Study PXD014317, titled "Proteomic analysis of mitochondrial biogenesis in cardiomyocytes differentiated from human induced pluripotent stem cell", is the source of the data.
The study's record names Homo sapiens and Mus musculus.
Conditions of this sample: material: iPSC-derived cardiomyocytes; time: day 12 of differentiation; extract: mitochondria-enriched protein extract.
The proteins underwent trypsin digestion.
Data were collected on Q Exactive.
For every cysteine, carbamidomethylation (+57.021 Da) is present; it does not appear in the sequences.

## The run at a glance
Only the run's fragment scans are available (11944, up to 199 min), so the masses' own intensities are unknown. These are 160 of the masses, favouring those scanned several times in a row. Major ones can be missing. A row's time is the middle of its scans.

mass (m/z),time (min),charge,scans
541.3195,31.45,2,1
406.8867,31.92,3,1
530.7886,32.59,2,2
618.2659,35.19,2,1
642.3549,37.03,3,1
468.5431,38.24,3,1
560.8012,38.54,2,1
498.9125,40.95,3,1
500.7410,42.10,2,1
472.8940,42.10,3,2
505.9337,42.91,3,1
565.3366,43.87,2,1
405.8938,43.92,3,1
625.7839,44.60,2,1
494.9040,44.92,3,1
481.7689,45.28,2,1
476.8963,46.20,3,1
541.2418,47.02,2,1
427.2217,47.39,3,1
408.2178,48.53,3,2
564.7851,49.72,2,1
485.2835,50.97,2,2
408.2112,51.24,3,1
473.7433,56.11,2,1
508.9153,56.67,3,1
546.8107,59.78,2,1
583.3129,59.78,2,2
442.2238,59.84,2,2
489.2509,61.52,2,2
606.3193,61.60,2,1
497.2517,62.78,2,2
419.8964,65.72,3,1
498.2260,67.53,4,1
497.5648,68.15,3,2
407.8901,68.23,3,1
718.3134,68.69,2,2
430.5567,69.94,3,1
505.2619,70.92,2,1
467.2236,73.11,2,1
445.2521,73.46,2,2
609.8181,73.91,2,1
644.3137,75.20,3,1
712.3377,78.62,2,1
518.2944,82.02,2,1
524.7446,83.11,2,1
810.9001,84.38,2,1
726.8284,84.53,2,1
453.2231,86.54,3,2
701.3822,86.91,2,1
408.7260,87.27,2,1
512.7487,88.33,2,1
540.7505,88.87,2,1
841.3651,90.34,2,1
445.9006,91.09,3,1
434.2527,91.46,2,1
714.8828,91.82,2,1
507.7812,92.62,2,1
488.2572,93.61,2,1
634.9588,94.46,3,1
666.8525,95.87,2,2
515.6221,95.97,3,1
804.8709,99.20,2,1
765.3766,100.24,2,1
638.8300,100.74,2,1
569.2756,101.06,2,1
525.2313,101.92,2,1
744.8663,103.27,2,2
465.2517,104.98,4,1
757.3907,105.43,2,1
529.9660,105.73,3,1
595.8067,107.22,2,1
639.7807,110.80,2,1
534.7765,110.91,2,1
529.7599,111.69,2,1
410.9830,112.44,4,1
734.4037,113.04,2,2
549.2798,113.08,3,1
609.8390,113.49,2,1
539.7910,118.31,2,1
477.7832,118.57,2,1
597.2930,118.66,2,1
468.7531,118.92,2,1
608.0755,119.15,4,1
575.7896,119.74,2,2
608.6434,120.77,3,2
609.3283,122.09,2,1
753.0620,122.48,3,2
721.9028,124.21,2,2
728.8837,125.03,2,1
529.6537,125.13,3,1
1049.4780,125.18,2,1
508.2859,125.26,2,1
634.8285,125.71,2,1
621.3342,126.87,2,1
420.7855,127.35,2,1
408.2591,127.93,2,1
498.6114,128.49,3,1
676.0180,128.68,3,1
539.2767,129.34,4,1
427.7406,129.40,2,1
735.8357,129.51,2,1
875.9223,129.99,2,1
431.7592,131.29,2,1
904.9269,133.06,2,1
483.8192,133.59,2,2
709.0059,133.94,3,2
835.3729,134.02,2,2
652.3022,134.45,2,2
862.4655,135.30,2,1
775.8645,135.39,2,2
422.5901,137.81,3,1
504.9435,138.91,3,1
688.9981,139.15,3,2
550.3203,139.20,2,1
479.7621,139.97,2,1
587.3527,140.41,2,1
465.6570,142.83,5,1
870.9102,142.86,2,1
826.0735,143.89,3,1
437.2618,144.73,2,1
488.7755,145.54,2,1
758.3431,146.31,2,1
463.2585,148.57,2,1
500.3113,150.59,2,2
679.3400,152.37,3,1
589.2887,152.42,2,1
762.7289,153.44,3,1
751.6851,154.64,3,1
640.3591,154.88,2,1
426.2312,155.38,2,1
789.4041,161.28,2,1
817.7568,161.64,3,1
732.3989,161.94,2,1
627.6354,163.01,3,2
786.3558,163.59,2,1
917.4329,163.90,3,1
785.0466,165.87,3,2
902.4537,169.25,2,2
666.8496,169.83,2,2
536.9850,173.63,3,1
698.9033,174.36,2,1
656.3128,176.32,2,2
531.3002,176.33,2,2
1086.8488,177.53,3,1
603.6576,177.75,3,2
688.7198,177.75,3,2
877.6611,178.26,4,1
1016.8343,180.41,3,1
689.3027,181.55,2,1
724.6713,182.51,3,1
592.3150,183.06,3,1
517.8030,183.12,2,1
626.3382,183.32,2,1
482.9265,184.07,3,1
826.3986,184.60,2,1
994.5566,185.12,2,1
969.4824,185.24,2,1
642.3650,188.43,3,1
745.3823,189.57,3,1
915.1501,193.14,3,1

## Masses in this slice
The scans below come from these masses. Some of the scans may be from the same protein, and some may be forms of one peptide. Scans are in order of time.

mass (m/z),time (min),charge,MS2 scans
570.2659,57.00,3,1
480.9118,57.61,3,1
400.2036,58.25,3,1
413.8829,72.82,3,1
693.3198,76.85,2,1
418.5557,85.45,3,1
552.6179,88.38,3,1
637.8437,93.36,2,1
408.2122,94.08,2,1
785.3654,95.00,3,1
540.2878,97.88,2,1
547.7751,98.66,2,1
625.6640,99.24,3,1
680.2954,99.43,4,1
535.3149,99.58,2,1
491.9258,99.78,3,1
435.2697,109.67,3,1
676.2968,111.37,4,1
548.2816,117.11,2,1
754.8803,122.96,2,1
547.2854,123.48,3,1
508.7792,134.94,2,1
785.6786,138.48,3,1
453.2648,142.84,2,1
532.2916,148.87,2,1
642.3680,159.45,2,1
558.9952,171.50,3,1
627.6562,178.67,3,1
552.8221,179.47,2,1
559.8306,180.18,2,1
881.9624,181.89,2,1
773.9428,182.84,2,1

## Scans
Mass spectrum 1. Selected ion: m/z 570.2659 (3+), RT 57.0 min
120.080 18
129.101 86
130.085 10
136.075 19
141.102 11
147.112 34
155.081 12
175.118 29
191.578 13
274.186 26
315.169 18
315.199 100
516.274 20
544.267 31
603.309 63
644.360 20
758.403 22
Interpretation: SGKDGVM(ox)EMNSIEPAK (confidence 0.55); SGKDGVMEM(ox)NSIEPAK (confidence 0.35)
Too few site-determining ions to place the modification firmly.
Ion assignments for the leading candidate:
147.11: y1
315.20: y3
644.36: y6
758.40: y7
544.27: b6
129.10: y1-H2O
130.09: y1-NH3
516.27: a6

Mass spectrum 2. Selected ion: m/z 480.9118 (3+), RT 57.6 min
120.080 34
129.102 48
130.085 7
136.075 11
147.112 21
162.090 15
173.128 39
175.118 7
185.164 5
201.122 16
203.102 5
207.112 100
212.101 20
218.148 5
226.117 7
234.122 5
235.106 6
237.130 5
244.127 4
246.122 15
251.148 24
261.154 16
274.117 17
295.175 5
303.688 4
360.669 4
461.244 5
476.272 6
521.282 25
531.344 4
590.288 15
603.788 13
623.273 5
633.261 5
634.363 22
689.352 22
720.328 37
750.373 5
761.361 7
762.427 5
Interpretation: LHVGNISPTCTNK (confidence 0.99)
Ion assignments:
147.11: y1
261.15: y2
623.27: y5
720.33: y6
360.67: y6^2
251.15: b2
521.28: b5
634.36: b6
129.10: y1-H2O
130.09: y1-NH3
244.13: y2-NH3

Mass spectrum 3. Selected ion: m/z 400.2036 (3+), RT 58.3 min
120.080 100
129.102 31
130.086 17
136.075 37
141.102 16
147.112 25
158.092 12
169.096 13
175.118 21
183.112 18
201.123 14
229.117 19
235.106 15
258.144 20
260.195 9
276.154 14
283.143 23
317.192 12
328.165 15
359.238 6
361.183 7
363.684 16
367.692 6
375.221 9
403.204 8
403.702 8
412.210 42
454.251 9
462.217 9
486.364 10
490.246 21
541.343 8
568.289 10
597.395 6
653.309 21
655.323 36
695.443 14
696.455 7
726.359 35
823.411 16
Interpretation: no peptide assigned

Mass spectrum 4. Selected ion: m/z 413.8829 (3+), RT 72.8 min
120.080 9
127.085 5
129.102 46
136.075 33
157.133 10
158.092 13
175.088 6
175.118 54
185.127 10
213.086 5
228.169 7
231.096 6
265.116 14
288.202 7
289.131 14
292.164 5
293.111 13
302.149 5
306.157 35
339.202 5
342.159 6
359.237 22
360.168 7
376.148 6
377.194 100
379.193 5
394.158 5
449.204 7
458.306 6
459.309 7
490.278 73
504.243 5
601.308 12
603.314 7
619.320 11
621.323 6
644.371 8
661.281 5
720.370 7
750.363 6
Interpretation: VKYETELAMR (confidence 0.98)
Ion assignments:
175.12: y1
306.16: y2
377.19: y3
490.28: y4
619.32: y5
720.37: y6
228.17: b2
621.32: b5
750.36: b6
158.09: y1-NH3
289.13: y2-NH3
360.17: y3-NH3
601.31: y5-H2O
603.31: b5-H2O
157.13: int. LA-CO
185.13: int. LA
213.09: int. ET-H2O
231.10: int. ET
265.12: int. YE-CO
292.16: int. KY
293.11: int. YE
376.15: int. YET-H2O
394.16: int. YET
136.08: imm(Y)

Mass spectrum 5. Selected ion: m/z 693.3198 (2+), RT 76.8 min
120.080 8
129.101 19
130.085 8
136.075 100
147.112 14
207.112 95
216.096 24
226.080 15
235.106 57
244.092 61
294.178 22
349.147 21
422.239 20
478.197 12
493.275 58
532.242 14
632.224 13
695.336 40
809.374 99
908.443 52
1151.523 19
Interpretation: YANEVNSDAGAFK (confidence 0.99)
Ion assignments:
147.11: y1
294.18: y2
422.24: y4
493.28: y5
695.34: y7
809.37: y8
908.44: y9
1151.52: y11
235.11: b2
349.15: b3
478.20: b4
129.10: y1-H2O
130.09: y1-NH3
207.11: a2
216.10: int. NE-CO
226.08: int. NE-H2O
244.09: int. NE
120.08: imm(F)
136.08: imm(Y)

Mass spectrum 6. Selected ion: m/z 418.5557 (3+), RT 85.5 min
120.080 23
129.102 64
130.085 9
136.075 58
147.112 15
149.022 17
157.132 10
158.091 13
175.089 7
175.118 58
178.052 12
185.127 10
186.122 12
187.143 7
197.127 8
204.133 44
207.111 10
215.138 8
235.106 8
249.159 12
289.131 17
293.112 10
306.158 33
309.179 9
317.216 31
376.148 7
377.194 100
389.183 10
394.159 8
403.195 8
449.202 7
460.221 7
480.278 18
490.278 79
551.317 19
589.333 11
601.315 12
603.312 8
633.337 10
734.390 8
Relative to scan 4, this peptide measures about 14.02 Da heavier. Shared peaks include scan 4's y1, y2, y3 and y4. Moved by the same mass: that scan's y5 to 633.34, y6 to 734.39.
Interpretation: VKYETE(me)LAMR (confidence 0.90)
Ion assignments:
175.12: y1
306.16: y2
377.19: y3
490.28: y4
633.34: y5
734.39: y6
158.09: y1-NH3
289.13: y2-NH3
603.31: b5-H2O
157.13: int. LA-CO
185.13: int. LA
293.11: int. YE
376.15: int. YET-H2O
394.16: int. YET
136.08: imm(Y)

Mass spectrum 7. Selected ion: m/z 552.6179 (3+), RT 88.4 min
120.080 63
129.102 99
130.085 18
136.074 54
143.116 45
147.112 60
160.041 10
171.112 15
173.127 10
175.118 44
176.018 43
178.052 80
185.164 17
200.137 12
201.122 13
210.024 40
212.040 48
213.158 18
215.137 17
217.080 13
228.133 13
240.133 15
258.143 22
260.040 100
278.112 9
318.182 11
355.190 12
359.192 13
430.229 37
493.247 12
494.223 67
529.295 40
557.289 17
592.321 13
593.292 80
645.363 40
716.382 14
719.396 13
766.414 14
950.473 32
Interpretation: GLGHQVATDALVAM(ox)EK (confidence 0.99)
Ion assignments:
147.11: y1
494.22: y4
593.29: y5
171.11: b2
228.13: b3
493.25: b5
592.32: b6
129.10: y1-H2O
130.09: y1-NH3
258.14: y2-H2O
359.19: y3-CH4SO
430.23: y4-CH4SO
529.30: y5-CH4SO
143.12: a2
200.14: a3

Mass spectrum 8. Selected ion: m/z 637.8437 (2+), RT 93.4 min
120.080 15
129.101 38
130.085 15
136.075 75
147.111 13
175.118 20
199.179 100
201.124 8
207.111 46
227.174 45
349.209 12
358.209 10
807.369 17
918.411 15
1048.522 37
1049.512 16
Interpretation: IILQDEDVTTK (confidence 0.90)
Ion assignments:
147.11: y1
349.21: y3
807.37: y7
1048.52: y9
227.17: b2
129.10: y1-H2O
130.09: y1-NH3
918.41: y8-NH3
199.18: a2
201.12: int. VT

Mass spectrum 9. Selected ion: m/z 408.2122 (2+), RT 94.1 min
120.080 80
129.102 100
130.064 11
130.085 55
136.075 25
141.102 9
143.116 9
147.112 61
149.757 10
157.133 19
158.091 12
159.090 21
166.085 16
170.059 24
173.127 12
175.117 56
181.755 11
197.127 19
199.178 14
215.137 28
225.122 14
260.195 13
Interpretation: not identified

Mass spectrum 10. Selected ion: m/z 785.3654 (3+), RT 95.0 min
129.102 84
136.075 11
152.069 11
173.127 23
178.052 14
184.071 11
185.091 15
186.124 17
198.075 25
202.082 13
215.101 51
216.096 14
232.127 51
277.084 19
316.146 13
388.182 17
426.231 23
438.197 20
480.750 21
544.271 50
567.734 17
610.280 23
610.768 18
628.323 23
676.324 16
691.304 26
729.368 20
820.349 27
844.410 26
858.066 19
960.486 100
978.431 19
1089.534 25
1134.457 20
Interpretation: SGKDGVM(ox)EMNSIEPAKETTTNV (confidence 0.90)
Ion assignments:
232.13: y2
960.49: y9
480.75: y9^2
1089.53: y10
388.18: b4
544.27: b6
691.30: b7
820.35: b8
215.10: y2-NH3
316.15: y3-NH3
1134.46: b11-H2O
567.73: b11-H2O^2
184.07: int. NS-H2O
186.12: int. GK
202.08: int. NS
216.10: int. TN
277.08: int. M(ox)E
426.23: int. EPAK
628.32: int. PAKETT

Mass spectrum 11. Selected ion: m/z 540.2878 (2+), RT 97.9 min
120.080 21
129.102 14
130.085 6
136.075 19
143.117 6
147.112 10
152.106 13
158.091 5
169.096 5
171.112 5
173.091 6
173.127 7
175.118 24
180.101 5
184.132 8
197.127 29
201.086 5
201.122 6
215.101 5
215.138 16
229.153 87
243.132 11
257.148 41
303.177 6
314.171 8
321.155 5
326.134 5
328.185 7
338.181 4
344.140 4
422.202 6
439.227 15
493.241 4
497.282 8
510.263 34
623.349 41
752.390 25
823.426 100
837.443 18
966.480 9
Interpretation: LE(me)AEIATYR (confidence 0.90)
Ion assignments:
175.12: y1
338.18: y2
439.23: y3
510.26: y4
623.35: y5
752.39: y6
823.43: y7
966.48: y8
257.15: b2
328.19: b3
158.09: y1-NH3
321.16: y2-NH3
422.20: y3-NH3
493.24: y4-NH3
229.15: a2
173.09: int. AT
201.09: int. AE
215.10: int. E(me)A
215.14: int. EI-CO
243.13: int. EI
314.17: int. AEI
136.08: imm(Y)

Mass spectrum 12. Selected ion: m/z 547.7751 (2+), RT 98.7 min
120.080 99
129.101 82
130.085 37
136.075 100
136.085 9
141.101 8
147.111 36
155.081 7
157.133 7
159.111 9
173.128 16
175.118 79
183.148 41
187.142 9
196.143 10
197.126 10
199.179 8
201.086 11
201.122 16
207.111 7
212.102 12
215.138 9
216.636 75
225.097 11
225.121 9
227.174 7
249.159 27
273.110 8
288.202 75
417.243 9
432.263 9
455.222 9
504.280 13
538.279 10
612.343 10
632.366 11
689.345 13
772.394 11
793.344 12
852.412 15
Interpretation: no confident match

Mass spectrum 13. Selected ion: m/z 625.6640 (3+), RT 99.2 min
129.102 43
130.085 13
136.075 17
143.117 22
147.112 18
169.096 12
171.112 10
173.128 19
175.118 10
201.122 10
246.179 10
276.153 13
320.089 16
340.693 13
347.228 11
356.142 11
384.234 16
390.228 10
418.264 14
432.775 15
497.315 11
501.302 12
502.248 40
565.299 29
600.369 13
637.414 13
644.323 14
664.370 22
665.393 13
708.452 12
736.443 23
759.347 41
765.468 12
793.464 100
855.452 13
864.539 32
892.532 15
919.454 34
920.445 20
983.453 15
Interpretation: LNRLPAAGVGDM(ox)VM(ox)ATVK (confidence 0.99)
Ion assignments:
147.11: y1
246.18: y2
347.23: y3
418.26: y4
565.30: y5
664.37: y6
983.45: y9
384.23: b3
497.32: b4
736.44: b7
793.46: b8
892.53: b9
129.10: y1-H2O
130.09: y1-NH3
201.12: y4-NH3^2
501.30: y5-CH4SO
600.37: y6-CH4SO
919.45: y9-CH4SO
708.45: a7
765.47: a8
864.54: a9
320.09: int. GDM(ox)

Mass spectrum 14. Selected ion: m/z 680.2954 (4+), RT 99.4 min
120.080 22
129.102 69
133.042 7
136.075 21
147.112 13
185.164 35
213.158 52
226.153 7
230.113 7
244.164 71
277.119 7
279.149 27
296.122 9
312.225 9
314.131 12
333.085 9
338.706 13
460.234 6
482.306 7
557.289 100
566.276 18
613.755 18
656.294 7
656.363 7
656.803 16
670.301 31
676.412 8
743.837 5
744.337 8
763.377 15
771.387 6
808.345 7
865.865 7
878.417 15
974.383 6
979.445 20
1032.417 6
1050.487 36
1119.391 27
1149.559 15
Interpretation: YKDSAQRDDM(ox)IFEDCGDVPSEPK (confidence 0.99)
Ion assignments:
147.11: y1
244.16: y2
460.23: y4
557.29: y5
279.15: y5^2
656.36: y6
771.39: y7
613.76: b10^2
670.30: b11^2
743.84: b12^2
808.35: b13^2
865.87: b14^2
974.38: b16^2
129.10: y1-H2O
226.15: y2-H2O
277.12: int. FE
296.12: int. PSE-H2O
314.13: int. PSE
333.09: int. DCG
120.08: imm(F)
133.04: imm(C(cam))
136.08: imm(Y)
744.34: b12^2 iso1

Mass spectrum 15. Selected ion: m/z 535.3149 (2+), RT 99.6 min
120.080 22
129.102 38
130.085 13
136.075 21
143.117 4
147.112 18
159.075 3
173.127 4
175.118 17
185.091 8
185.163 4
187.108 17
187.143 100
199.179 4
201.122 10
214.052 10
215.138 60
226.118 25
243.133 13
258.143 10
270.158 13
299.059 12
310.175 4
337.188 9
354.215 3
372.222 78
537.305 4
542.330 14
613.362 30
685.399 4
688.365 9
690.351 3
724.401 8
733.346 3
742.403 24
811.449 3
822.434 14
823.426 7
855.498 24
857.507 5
Interpretation: TLIEAGLPQK (confidence 0.99)
Ion assignments:
147.11: y1
372.22: y3
542.33: y5
613.36: y6
742.40: y7
215.14: b2
129.10: y1-H2O
130.09: y1-NH3
258.14: y2-NH3
724.40: y7-H2O
187.14: a2
226.12: int. PQ
243.13: int. IE

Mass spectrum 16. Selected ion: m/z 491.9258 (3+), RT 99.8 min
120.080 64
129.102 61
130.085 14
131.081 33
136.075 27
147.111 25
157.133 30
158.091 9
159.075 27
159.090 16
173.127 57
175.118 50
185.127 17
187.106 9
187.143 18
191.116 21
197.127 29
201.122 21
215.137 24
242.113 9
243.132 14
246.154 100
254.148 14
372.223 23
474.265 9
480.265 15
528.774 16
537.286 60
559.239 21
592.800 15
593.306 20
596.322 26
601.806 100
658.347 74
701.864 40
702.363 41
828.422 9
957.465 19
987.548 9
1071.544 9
Interpretation: ASLENSLREVEAR (confidence 0.99)
Ion assignments:
175.12: y1
246.15: y2
474.27: y4
480.27: y8^2
537.29: y9^2
601.81: y10^2
658.35: y11^2
701.86: y12^2
159.08: b2
158.09: y1-NH3
528.77: y9-NH3^2
592.80: y10-H2O^2
254.15: b3-H2O
131.08: a2
173.13: int. SL-CO
201.12: int. SL
215.14: int. LE-CO
243.13: int. LE
593.31: y10-H2O^2 iso1
702.36: y12^2 iso1

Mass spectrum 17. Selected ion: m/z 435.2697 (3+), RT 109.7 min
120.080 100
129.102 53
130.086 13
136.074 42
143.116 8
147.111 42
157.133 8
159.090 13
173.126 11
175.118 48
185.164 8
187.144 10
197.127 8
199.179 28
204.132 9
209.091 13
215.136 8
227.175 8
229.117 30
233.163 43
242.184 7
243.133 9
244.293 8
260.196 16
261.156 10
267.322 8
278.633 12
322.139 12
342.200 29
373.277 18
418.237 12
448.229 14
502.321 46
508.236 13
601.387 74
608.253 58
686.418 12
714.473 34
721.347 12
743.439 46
Interpretation: EVLTFILDLIK (confidence 0.90)
Ion assignments:
147.11: y1
260.20: y2
373.28: y3
187.14: y3^2
601.39: y5
714.47: y6
229.12: b2
342.20: b3
129.10: y1-H2O
130.09: y1-NH3
242.18: y2-H2O
120.08: imm(F)

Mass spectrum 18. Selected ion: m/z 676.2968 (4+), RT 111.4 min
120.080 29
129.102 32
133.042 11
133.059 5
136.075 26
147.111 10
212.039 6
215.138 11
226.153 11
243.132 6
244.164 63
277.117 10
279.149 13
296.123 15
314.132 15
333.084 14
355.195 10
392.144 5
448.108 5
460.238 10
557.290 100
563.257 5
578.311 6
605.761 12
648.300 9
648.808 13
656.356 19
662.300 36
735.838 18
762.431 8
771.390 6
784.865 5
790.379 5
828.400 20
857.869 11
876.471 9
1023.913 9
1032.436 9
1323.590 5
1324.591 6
Relative to scan 14, the neutral mass is about 15.99 Da lighter. The peaks in common include that scan's y1, y2, y4, y5, y5^2, y6 and y7. Shifted by that mass, divided by the ion's charge: that scan's b10^2 to 605.76, b11^2 to 662.30, b12^2 to 735.84, b14^2 to 857.87.
Interpretation: YKDSAQRDDMIFEDCGDVPSEPK (confidence 0.99)
Ion assignments:
147.11: y1
244.16: y2
460.24: y4
557.29: y5
279.15: y5^2
656.36: y6
771.39: y7
828.40: y8
605.76: b10^2
1323.59: b11
662.30: b11^2
735.84: b12^2
857.87: b14^2
1023.91: b17^2
129.10: y1-H2O
226.15: y2-H2O
355.20: y3-H2O
277.12: int. FE
296.12: int. PSE-H2O
314.13: int. PSE
333.08: int. DCG
392.14: int. FED
448.11: int. DCGD
120.08: imm(F)
133.04: imm(C(cam))
136.08: imm(Y)
1324.59: b11 iso1

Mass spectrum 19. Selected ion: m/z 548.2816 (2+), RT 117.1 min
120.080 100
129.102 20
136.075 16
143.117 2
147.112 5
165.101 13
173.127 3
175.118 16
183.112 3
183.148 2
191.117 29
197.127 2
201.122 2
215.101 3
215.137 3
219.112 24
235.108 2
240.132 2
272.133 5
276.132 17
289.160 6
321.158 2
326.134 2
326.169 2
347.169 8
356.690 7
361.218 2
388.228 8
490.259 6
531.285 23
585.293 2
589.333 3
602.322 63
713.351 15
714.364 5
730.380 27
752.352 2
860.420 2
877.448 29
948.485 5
Interpretation: FAFQAE(me)VNR (confidence 0.90)
Ion assignments:
175.12: y1
289.16: y2
388.23: y3
531.29: y4
602.32: y5
730.38: y6
877.45: y7
948.49: y8
219.11: b2
272.13: y2-NH3
585.29: y5-NH3
713.35: y6-NH3
356.69: y6-H2O^2
860.42: y7-NH3
191.12: a2
215.10: int. AE(me)
276.13: int. FQ
347.17: int. AFQ
120.08: imm(F)

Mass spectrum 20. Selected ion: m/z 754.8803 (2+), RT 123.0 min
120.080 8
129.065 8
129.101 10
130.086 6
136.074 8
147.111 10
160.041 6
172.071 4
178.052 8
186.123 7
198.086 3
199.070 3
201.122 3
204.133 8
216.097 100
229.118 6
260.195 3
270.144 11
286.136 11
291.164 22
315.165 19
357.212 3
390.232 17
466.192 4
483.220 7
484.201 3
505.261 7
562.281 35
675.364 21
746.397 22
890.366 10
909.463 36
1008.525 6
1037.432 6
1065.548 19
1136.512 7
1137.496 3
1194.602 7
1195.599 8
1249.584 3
Interpretation: GTGVEGVGHLQDPSR (confidence 0.90)
Ion assignments:
909.46: y8
1008.53: y9
1065.55: y10
1194.60: y11
216.10: b3
315.17: b4
198.09: b3-H2O
483.22: b6-H2O
229.12: int. VE
1195.60: y11 iso1

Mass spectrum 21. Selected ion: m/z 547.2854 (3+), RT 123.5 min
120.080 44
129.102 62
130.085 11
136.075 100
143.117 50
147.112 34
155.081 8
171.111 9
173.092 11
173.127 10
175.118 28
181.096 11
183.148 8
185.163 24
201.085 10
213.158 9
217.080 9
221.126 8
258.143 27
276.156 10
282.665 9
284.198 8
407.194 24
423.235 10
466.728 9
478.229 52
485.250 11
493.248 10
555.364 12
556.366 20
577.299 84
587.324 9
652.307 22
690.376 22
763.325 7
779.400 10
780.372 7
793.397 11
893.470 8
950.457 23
Relative to scan 7, the neutral mass is about 16.00 Da lighter. Shared peaks include that scan's b2, b5 and y1. Moved by the same mass: that scan's y4 to 478.23, y5 to 577.30.
Interpretation: GLGHQVATDALVAMEK (confidence 0.99)
Ion assignments:
147.11: y1
276.16: y2
407.19: y3
478.23: y4
577.30: y5
690.38: y6
171.11: b2
493.25: b5
950.46: b10
129.10: y1-H2O
130.09: y1-NH3
258.14: y2-H2O
466.73: b10-H2O^2
143.12: a2
155.08: int. AT-H2O
173.09: int. AT
185.16: int. LV-CO
213.16: int. LV
217.08: int. TD

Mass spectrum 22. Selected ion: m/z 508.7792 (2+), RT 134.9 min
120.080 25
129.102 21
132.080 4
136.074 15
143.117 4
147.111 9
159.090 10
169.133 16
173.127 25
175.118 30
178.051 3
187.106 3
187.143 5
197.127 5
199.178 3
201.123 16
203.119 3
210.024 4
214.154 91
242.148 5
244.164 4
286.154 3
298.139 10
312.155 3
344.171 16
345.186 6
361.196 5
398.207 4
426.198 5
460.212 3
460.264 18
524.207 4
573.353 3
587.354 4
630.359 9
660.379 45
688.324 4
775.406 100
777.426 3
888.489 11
Interpretation: QLDSLRER (confidence 0.90)
Ion assignments:
175.12: y1
460.26: y3
573.35: y4
660.38: y5
775.41: y6
888.49: y7
242.15: b2
286.15: y2-H2O
426.20: b4-H2O
214.15: a2
173.13: int. SL-CO
201.12: int. SL

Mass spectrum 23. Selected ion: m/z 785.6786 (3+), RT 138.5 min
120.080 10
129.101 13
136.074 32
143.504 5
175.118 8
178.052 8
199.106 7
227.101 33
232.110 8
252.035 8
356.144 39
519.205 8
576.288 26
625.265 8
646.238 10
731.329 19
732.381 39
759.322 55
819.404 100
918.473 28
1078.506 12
Interpretation: FGSHCGIPEEYCVSGVNTWR (confidence 0.90)
Ion assignments:
175.12: y1
576.29: y4
732.38: y6
819.40: y7
918.47: y8
1078.51: y9
646.24: b6
759.32: b7
731.33: a7
199.11: int. PE-CO
227.10: int. PE
356.14: int. PEE
519.21: int. PEEY
120.08: imm(F)
136.07: imm(Y)

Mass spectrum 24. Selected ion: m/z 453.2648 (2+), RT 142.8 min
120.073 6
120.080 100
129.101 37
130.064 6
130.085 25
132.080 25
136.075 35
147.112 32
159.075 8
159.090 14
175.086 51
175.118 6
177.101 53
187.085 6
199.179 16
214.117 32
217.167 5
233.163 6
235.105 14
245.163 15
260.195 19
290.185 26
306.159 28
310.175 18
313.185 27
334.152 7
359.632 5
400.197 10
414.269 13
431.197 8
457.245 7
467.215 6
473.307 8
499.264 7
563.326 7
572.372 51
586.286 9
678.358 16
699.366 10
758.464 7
Interpretation: FWVNVIK (confidence 0.85); FWVNVLK (confidence 0.10)
Leucine and isoleucine cannot be told apart here.
Ion assignments for the leading candidate:
147.11: y1
260.20: y2
473.31: y4
572.37: y5
334.15: b2
129.10: y1-H2O
130.09: y1-NH3
306.16: a2
313.19: int. VNV
400.20: int. WVN
499.26: int. WVNV
120.08: imm(F)
159.09: imm(W)

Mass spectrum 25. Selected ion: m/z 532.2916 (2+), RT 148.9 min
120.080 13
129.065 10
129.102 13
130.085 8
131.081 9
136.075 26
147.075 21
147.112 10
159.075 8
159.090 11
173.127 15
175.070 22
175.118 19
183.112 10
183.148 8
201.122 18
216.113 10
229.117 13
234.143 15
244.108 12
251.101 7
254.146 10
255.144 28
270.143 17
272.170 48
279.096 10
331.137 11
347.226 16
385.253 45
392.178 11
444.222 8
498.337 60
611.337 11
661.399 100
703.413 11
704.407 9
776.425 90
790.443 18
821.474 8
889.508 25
Interpretation: unidentified

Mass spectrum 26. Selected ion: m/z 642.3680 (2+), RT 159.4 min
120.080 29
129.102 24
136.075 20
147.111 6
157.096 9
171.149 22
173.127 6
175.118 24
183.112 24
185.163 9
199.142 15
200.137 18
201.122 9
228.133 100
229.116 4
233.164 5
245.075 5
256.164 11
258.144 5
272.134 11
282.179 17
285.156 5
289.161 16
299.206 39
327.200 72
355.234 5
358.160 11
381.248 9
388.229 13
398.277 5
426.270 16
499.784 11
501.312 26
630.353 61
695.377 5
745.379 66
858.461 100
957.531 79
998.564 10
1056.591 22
Interpretation: unknown

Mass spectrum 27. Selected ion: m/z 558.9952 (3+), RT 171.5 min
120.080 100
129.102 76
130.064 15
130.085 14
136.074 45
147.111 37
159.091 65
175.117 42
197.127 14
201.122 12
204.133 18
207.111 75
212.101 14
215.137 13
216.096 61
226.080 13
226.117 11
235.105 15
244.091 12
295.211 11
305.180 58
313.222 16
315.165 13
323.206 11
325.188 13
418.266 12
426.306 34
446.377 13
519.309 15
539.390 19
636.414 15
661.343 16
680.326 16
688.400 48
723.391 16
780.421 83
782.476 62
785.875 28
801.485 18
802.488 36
Interpretation: KALLLNELGGFTITGK (confidence 0.50); KALLLNELGGFTLTGK (confidence 0.50)
Leucine and isoleucine cannot be told apart here.
Ion assignments for the leading candidate:
147.11: y1
204.13: y2
305.18: y3
418.27: y4
519.31: y5
723.39: y7
780.42: y8
313.22: b3
426.31: b4
539.39: b5
782.48: b7
129.10: y1-H2O
130.09: y1-NH3
201.12: y4-NH3^2
295.21: b3-H2O
636.41: b6-NH3
197.13: int. TI-H2O
215.14: int. TI
216.10: int. NE-CO
226.08: int. NE-H2O
244.09: int. NE
120.08: imm(F)

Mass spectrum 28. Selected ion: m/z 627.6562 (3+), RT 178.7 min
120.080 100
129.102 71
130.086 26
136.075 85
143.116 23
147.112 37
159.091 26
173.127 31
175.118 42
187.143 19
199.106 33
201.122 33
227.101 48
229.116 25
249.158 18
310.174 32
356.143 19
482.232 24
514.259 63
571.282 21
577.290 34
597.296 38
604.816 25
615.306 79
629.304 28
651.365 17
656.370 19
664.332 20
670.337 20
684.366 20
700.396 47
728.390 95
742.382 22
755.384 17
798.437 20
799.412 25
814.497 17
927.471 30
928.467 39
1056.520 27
Interpretation: LREDTLPEEFDLLYK (confidence 0.99)
Ion assignments:
147.11: y1
310.17: y2
651.37: y5
798.44: y6
927.47: y7
1056.52: y8
577.29: y9^2
514.26: b4
615.31: b5
728.39: b6
129.10: y1-H2O
130.09: y1-NH3
597.30: b5-H2O
700.40: a6
199.11: int. PE-CO
201.12: int. DL-CO
227.10: int. PE
229.12: int. DL
356.14: int. PEE
120.08: imm(F)
136.08: imm(Y)

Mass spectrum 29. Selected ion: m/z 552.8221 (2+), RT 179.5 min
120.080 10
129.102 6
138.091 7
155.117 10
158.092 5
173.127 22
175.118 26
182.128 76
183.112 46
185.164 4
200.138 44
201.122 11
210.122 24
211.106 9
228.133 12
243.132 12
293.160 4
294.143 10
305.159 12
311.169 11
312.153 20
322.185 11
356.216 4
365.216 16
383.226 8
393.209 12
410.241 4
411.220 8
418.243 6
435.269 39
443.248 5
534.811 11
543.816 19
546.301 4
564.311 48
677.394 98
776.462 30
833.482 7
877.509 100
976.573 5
Interpretation: QVTVLELFR (confidence 0.99)
Ion assignments:
175.12: y1
322.19: y2
435.27: y3
564.31: y4
677.39: y5
776.46: y6
877.51: y7
976.57: y8
228.13: b2
158.09: y1-NH3
305.16: y2-NH3
418.24: y3-NH3
546.30: y4-H2O
210.12: b2-H2O
211.11: b2-NH3
311.17: b3-H2O
312.15: b3-NH3
410.24: b4-H2O
411.22: b4-NH3
200.14: a2
543.82: precursor-H2O^2
173.13: int. VT-CO
183.11: int. VT-H2O
201.12: int. VT
243.13: int. LE
356.22: int. LEL
443.25: int. TVLE
120.08: imm(F)

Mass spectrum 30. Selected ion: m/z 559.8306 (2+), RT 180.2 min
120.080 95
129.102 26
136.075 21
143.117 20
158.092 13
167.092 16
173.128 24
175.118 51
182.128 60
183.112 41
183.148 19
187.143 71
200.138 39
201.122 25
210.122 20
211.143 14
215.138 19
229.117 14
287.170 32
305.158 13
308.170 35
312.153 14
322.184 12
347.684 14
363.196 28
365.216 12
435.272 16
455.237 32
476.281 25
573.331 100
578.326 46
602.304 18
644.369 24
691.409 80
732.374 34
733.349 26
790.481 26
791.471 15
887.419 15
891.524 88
Against scan 29, the neutral mass is about 14.02 Da heavier. The peaks in common include that scan's y1, y2 and y3. Moved by the same mass: that scan's y4 to 578.33, y5 to 691.41, y6 to 790.48, y7 to 891.52.
Interpretation: QVTVLE(me)LFR (confidence 0.90)
Ion assignments:
175.12: y1
322.18: y2
435.27: y3
578.33: y4
691.41: y5
790.48: y6
891.52: y7
158.09: y1-NH3
305.16: y2-NH3
210.12: b2-H2O
312.15: b3-NH3
200.14: a2
120.08: imm(F)

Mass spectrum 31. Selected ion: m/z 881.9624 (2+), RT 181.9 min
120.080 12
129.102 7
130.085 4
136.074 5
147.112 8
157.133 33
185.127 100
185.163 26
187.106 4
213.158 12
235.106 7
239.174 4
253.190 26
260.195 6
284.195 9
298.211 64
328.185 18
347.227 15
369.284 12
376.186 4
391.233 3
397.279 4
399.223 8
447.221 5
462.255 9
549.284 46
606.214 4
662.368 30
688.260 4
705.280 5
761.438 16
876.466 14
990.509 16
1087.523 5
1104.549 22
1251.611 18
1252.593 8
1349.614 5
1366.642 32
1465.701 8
Interpretation: AILVDWLVEVGEEYK (confidence 0.90)
Ion assignments:
147.11: y1
1251.61: y10
1366.64: y11
1465.70: y12
185.13: b2
298.21: b3
397.28: b4
129.10: y1-H2O
130.09: y1-NH3
1349.61: y11-NH3
157.13: a2
369.28: a4
185.16: int. LV-CO
213.16: int. LV
328.19: int. LVD
136.07: imm(Y)

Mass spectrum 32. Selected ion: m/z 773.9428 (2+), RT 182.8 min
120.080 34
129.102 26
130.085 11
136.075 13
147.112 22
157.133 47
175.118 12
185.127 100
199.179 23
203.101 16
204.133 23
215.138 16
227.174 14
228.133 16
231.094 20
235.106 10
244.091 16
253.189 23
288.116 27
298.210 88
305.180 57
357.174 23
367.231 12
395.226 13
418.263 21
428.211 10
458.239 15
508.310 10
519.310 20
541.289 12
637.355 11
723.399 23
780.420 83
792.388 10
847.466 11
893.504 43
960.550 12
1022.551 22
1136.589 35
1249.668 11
Interpretation: ALLLNELGGFTITGK (confidence 0.50); ALLLNELGGFTLTGK (confidence 0.50)
Leucine and isoleucine cannot be told apart here.
Ion assignments for the leading candidate:
147.11: y1
204.13: y2
305.18: y3
418.26: y4
519.31: y5
723.40: y7
780.42: y8
893.50: y9
1022.55: y10
1136.59: y11
1249.67: y12
185.13: b2
298.21: b3
129.10: y1-H2O
130.09: y1-NH3
508.31: b5-NH3
637.36: b6-NH3
157.13: a2
199.18: int. LL-CO
215.14: int. TI
227.17: int. LL
228.13: int. LN
244.09: int. NE
357.17: int. LNE
120.08: imm(F)

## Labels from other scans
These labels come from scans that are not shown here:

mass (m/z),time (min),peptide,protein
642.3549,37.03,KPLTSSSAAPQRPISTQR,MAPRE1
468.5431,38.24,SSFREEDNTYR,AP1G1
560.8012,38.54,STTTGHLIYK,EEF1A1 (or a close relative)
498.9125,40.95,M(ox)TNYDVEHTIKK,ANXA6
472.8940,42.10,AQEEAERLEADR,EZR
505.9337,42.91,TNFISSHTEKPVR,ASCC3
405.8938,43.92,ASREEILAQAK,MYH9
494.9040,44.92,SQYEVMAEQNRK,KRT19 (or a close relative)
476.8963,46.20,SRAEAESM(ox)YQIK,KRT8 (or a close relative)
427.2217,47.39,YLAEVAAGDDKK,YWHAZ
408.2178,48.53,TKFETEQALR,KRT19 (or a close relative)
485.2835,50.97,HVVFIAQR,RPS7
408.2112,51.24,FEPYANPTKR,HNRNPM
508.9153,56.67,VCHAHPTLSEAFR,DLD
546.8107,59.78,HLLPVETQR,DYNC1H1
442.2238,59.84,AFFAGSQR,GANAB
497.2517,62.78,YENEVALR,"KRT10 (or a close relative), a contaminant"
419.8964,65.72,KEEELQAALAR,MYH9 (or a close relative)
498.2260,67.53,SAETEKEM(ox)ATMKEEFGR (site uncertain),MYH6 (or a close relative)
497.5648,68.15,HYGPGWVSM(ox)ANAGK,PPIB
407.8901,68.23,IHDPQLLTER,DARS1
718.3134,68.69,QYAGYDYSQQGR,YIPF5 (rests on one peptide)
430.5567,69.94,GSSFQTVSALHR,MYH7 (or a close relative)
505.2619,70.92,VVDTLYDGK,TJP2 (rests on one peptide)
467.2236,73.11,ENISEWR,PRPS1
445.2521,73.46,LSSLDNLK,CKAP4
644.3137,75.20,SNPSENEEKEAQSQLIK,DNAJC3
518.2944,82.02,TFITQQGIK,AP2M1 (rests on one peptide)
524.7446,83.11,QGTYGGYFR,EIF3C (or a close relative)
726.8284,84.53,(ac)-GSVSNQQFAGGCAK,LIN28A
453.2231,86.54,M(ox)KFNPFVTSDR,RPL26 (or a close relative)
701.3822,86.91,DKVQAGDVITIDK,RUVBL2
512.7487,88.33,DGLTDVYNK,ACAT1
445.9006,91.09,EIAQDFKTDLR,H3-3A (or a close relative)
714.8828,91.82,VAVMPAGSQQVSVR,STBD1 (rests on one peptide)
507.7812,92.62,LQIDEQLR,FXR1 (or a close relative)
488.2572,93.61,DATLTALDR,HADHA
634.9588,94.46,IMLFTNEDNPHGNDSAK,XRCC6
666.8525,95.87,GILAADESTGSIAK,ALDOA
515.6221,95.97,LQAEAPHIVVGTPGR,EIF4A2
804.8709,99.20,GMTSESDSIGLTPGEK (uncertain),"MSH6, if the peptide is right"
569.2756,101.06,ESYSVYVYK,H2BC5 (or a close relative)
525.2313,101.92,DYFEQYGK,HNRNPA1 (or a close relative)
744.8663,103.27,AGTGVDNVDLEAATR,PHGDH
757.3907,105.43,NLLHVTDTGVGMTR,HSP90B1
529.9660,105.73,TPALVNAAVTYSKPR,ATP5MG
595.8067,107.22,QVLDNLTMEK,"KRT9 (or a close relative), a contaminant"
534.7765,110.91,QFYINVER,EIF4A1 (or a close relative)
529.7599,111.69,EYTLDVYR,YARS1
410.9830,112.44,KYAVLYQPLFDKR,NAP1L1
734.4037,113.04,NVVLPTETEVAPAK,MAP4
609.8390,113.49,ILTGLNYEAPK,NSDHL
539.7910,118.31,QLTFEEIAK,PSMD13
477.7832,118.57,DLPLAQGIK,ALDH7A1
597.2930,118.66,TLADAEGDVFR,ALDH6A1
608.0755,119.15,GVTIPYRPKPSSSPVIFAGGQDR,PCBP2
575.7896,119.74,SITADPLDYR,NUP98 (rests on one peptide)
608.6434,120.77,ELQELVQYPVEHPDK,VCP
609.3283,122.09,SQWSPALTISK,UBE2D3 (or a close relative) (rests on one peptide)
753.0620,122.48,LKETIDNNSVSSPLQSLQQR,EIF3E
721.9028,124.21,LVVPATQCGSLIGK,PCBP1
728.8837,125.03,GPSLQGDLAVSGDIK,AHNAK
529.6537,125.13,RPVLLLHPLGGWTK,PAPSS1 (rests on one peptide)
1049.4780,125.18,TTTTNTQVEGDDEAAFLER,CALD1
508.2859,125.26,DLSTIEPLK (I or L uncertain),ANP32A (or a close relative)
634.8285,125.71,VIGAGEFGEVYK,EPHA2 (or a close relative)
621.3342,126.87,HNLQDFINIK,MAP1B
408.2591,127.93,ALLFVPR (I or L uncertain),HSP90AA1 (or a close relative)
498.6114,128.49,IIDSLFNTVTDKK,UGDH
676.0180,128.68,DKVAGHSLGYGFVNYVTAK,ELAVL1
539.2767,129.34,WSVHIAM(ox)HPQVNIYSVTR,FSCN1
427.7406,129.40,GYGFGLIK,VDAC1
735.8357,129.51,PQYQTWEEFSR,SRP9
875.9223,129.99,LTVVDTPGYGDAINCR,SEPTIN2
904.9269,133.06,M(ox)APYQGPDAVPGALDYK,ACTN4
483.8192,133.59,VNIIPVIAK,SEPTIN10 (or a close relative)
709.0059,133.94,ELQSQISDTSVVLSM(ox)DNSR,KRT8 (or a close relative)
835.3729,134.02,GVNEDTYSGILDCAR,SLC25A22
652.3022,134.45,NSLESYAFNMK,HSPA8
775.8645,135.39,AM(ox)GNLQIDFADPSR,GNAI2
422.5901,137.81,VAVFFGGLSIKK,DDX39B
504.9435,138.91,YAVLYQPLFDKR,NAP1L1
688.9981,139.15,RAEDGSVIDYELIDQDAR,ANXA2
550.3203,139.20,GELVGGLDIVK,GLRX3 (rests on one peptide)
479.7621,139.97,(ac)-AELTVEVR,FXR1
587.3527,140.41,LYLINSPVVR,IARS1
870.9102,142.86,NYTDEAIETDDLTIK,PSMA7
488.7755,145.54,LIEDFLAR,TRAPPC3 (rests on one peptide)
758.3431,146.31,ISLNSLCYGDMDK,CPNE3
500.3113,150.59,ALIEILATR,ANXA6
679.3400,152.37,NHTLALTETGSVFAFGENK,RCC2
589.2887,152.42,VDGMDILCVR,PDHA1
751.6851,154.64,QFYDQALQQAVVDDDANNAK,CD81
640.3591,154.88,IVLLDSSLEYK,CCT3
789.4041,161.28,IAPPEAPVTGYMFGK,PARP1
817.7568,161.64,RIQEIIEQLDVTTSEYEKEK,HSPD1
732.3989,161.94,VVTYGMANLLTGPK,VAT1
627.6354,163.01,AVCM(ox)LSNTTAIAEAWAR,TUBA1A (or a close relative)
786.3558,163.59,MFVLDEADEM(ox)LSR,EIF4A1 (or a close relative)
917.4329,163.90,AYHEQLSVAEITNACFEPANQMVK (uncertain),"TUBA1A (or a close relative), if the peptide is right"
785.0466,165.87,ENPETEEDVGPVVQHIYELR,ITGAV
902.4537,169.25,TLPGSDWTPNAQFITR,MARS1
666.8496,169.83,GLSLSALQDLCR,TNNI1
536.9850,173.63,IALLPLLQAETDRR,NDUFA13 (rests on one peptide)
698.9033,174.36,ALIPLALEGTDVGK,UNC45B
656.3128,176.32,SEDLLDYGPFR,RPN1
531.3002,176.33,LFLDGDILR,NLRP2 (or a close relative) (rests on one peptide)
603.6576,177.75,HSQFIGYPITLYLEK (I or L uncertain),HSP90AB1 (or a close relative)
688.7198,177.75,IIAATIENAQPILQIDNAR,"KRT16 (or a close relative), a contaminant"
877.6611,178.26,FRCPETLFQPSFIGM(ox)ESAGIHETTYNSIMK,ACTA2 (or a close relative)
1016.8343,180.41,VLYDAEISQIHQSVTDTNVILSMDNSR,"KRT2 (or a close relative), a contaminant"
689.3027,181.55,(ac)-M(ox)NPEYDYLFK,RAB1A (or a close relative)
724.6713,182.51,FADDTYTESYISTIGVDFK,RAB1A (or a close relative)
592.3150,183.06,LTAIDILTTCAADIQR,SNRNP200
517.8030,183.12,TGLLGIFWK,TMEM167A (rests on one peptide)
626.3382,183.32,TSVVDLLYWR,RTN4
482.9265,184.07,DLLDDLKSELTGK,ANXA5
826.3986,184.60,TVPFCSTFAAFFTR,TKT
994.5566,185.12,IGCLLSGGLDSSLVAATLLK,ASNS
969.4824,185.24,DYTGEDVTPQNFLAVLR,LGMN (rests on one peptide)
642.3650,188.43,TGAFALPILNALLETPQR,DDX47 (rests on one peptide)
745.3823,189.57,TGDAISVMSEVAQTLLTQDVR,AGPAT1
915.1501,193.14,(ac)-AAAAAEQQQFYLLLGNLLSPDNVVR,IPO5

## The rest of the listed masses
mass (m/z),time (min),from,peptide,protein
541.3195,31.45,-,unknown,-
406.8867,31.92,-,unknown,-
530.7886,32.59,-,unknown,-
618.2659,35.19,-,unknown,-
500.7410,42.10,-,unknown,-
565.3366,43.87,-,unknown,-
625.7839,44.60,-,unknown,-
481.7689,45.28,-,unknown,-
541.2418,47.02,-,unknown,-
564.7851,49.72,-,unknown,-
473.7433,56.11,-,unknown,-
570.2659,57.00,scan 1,SGKDGVM(ox)EMNSIEPAK (site uncertain),SLC2A3
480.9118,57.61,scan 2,LHVGNISPTCTNK,RBM4
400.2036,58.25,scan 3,unknown,-
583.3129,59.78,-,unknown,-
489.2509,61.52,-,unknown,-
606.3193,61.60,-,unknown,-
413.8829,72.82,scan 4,VKYETELAMR,KRT18 (or a close relative)
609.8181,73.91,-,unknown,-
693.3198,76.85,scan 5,YANEVNSDAGAFK,SRP68
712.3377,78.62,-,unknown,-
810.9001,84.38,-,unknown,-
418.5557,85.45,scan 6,VKYETE(me)LAMR,KRT18 (or a close relative)
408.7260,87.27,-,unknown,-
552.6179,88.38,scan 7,GLGHQVATDALVAM(ox)EK,RTCB
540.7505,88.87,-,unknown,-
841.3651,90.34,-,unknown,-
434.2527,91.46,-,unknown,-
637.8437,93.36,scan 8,IILQDEDVTTK,PLXNA1 (or a close relative)
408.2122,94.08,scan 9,unknown,-
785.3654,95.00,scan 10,SGKDGVM(ox)EMNSIEPAKETTTNV,SLC2A3
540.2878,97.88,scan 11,LE(me)AEIATYR,KRT18 (or a close relative)
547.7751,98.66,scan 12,unknown,-
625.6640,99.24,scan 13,LNRLPAAGVGDM(ox)VM(ox)ATVK,RPL23
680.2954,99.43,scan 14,YKDSAQRDDM(ox)IFEDCGDVPSEPK,ATP1B1
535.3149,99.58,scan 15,TLIEAGLPQK,HNRNPR
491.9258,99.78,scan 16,ASLENSLREVEAR,KRT18 (or a close relative)
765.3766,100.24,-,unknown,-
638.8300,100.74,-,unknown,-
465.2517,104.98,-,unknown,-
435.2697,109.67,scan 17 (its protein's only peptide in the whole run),EVLTFILDLIK,TAF2 (rests on one peptide)
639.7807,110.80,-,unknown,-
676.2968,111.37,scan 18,YKDSAQRDDMIFEDCGDVPSEPK,ATP1B1
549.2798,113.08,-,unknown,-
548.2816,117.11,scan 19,FAFQAE(me)VNR,HSP90B1
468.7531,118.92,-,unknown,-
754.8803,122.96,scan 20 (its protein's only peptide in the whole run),GTGVEGVGHLQDPSR,SLC35A2 (rests on one peptide)
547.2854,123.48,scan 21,GLGHQVATDALVAMEK,RTCB
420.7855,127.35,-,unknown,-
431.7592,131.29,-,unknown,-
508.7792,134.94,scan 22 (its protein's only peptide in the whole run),QLDSLRER,METTL3 (rests on one peptide)
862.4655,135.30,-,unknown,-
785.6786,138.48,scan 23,FGSHCGIPEEYCVSGVNTWR,MYOF
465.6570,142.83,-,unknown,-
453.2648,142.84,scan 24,FWVNVIK,PLXNA1 (or a close relative)
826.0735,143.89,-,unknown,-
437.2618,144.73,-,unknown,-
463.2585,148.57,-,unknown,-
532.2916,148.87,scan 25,unknown,-
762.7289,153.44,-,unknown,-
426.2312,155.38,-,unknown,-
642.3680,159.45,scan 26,unknown,-
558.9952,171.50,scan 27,KALLLNELGGFTITGK (I or L uncertain),SLC8A1
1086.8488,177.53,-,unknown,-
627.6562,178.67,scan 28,LREDTLPEEFDLLYK,POPDC2
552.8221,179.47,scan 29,QVTVLELFR,SLC2A3 (or a close relative)
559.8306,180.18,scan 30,QVTVLE(me)LFR,SLC2A3 (or a close relative)
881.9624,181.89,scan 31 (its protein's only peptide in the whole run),AILVDWLVEVGEEYK,CCNA2 (or a close relative) (rests on one peptide)
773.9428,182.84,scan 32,ALLLNELGGFTITGK (I or L uncertain),SLC8A1

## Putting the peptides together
- Scans 1, 10, 29 and 30: 3 peptides of Solute carrier family 2, facilitated glucose transporter member 3 (SLC2A3, P11169). These scans cover residues 254-262 and 475-496 of its 496 residues. 1 of the peptides could also come from a close relative.
- Scans 4, 6, 11 and 16: 3 peptides of Keratin, type I cytoskeletal 18 (KRT18, P05783). These scans cover residues 166-175, 318-330 and 373-381 of its 430 residues.
- Scans 8 and 24: 2 peptides of Plexin-A1 (PLXNA1, Q9UIW2). These scans cover residues 1566-1576 and 1749-1755 of its 1896 residues. Each could also come from a close relative.
- Scans 27 and 32: 2 peptides of Sodium/calcium exchanger 1 (SLC8A1, P32418). These scans cover residues 638-653 of its 973 residues.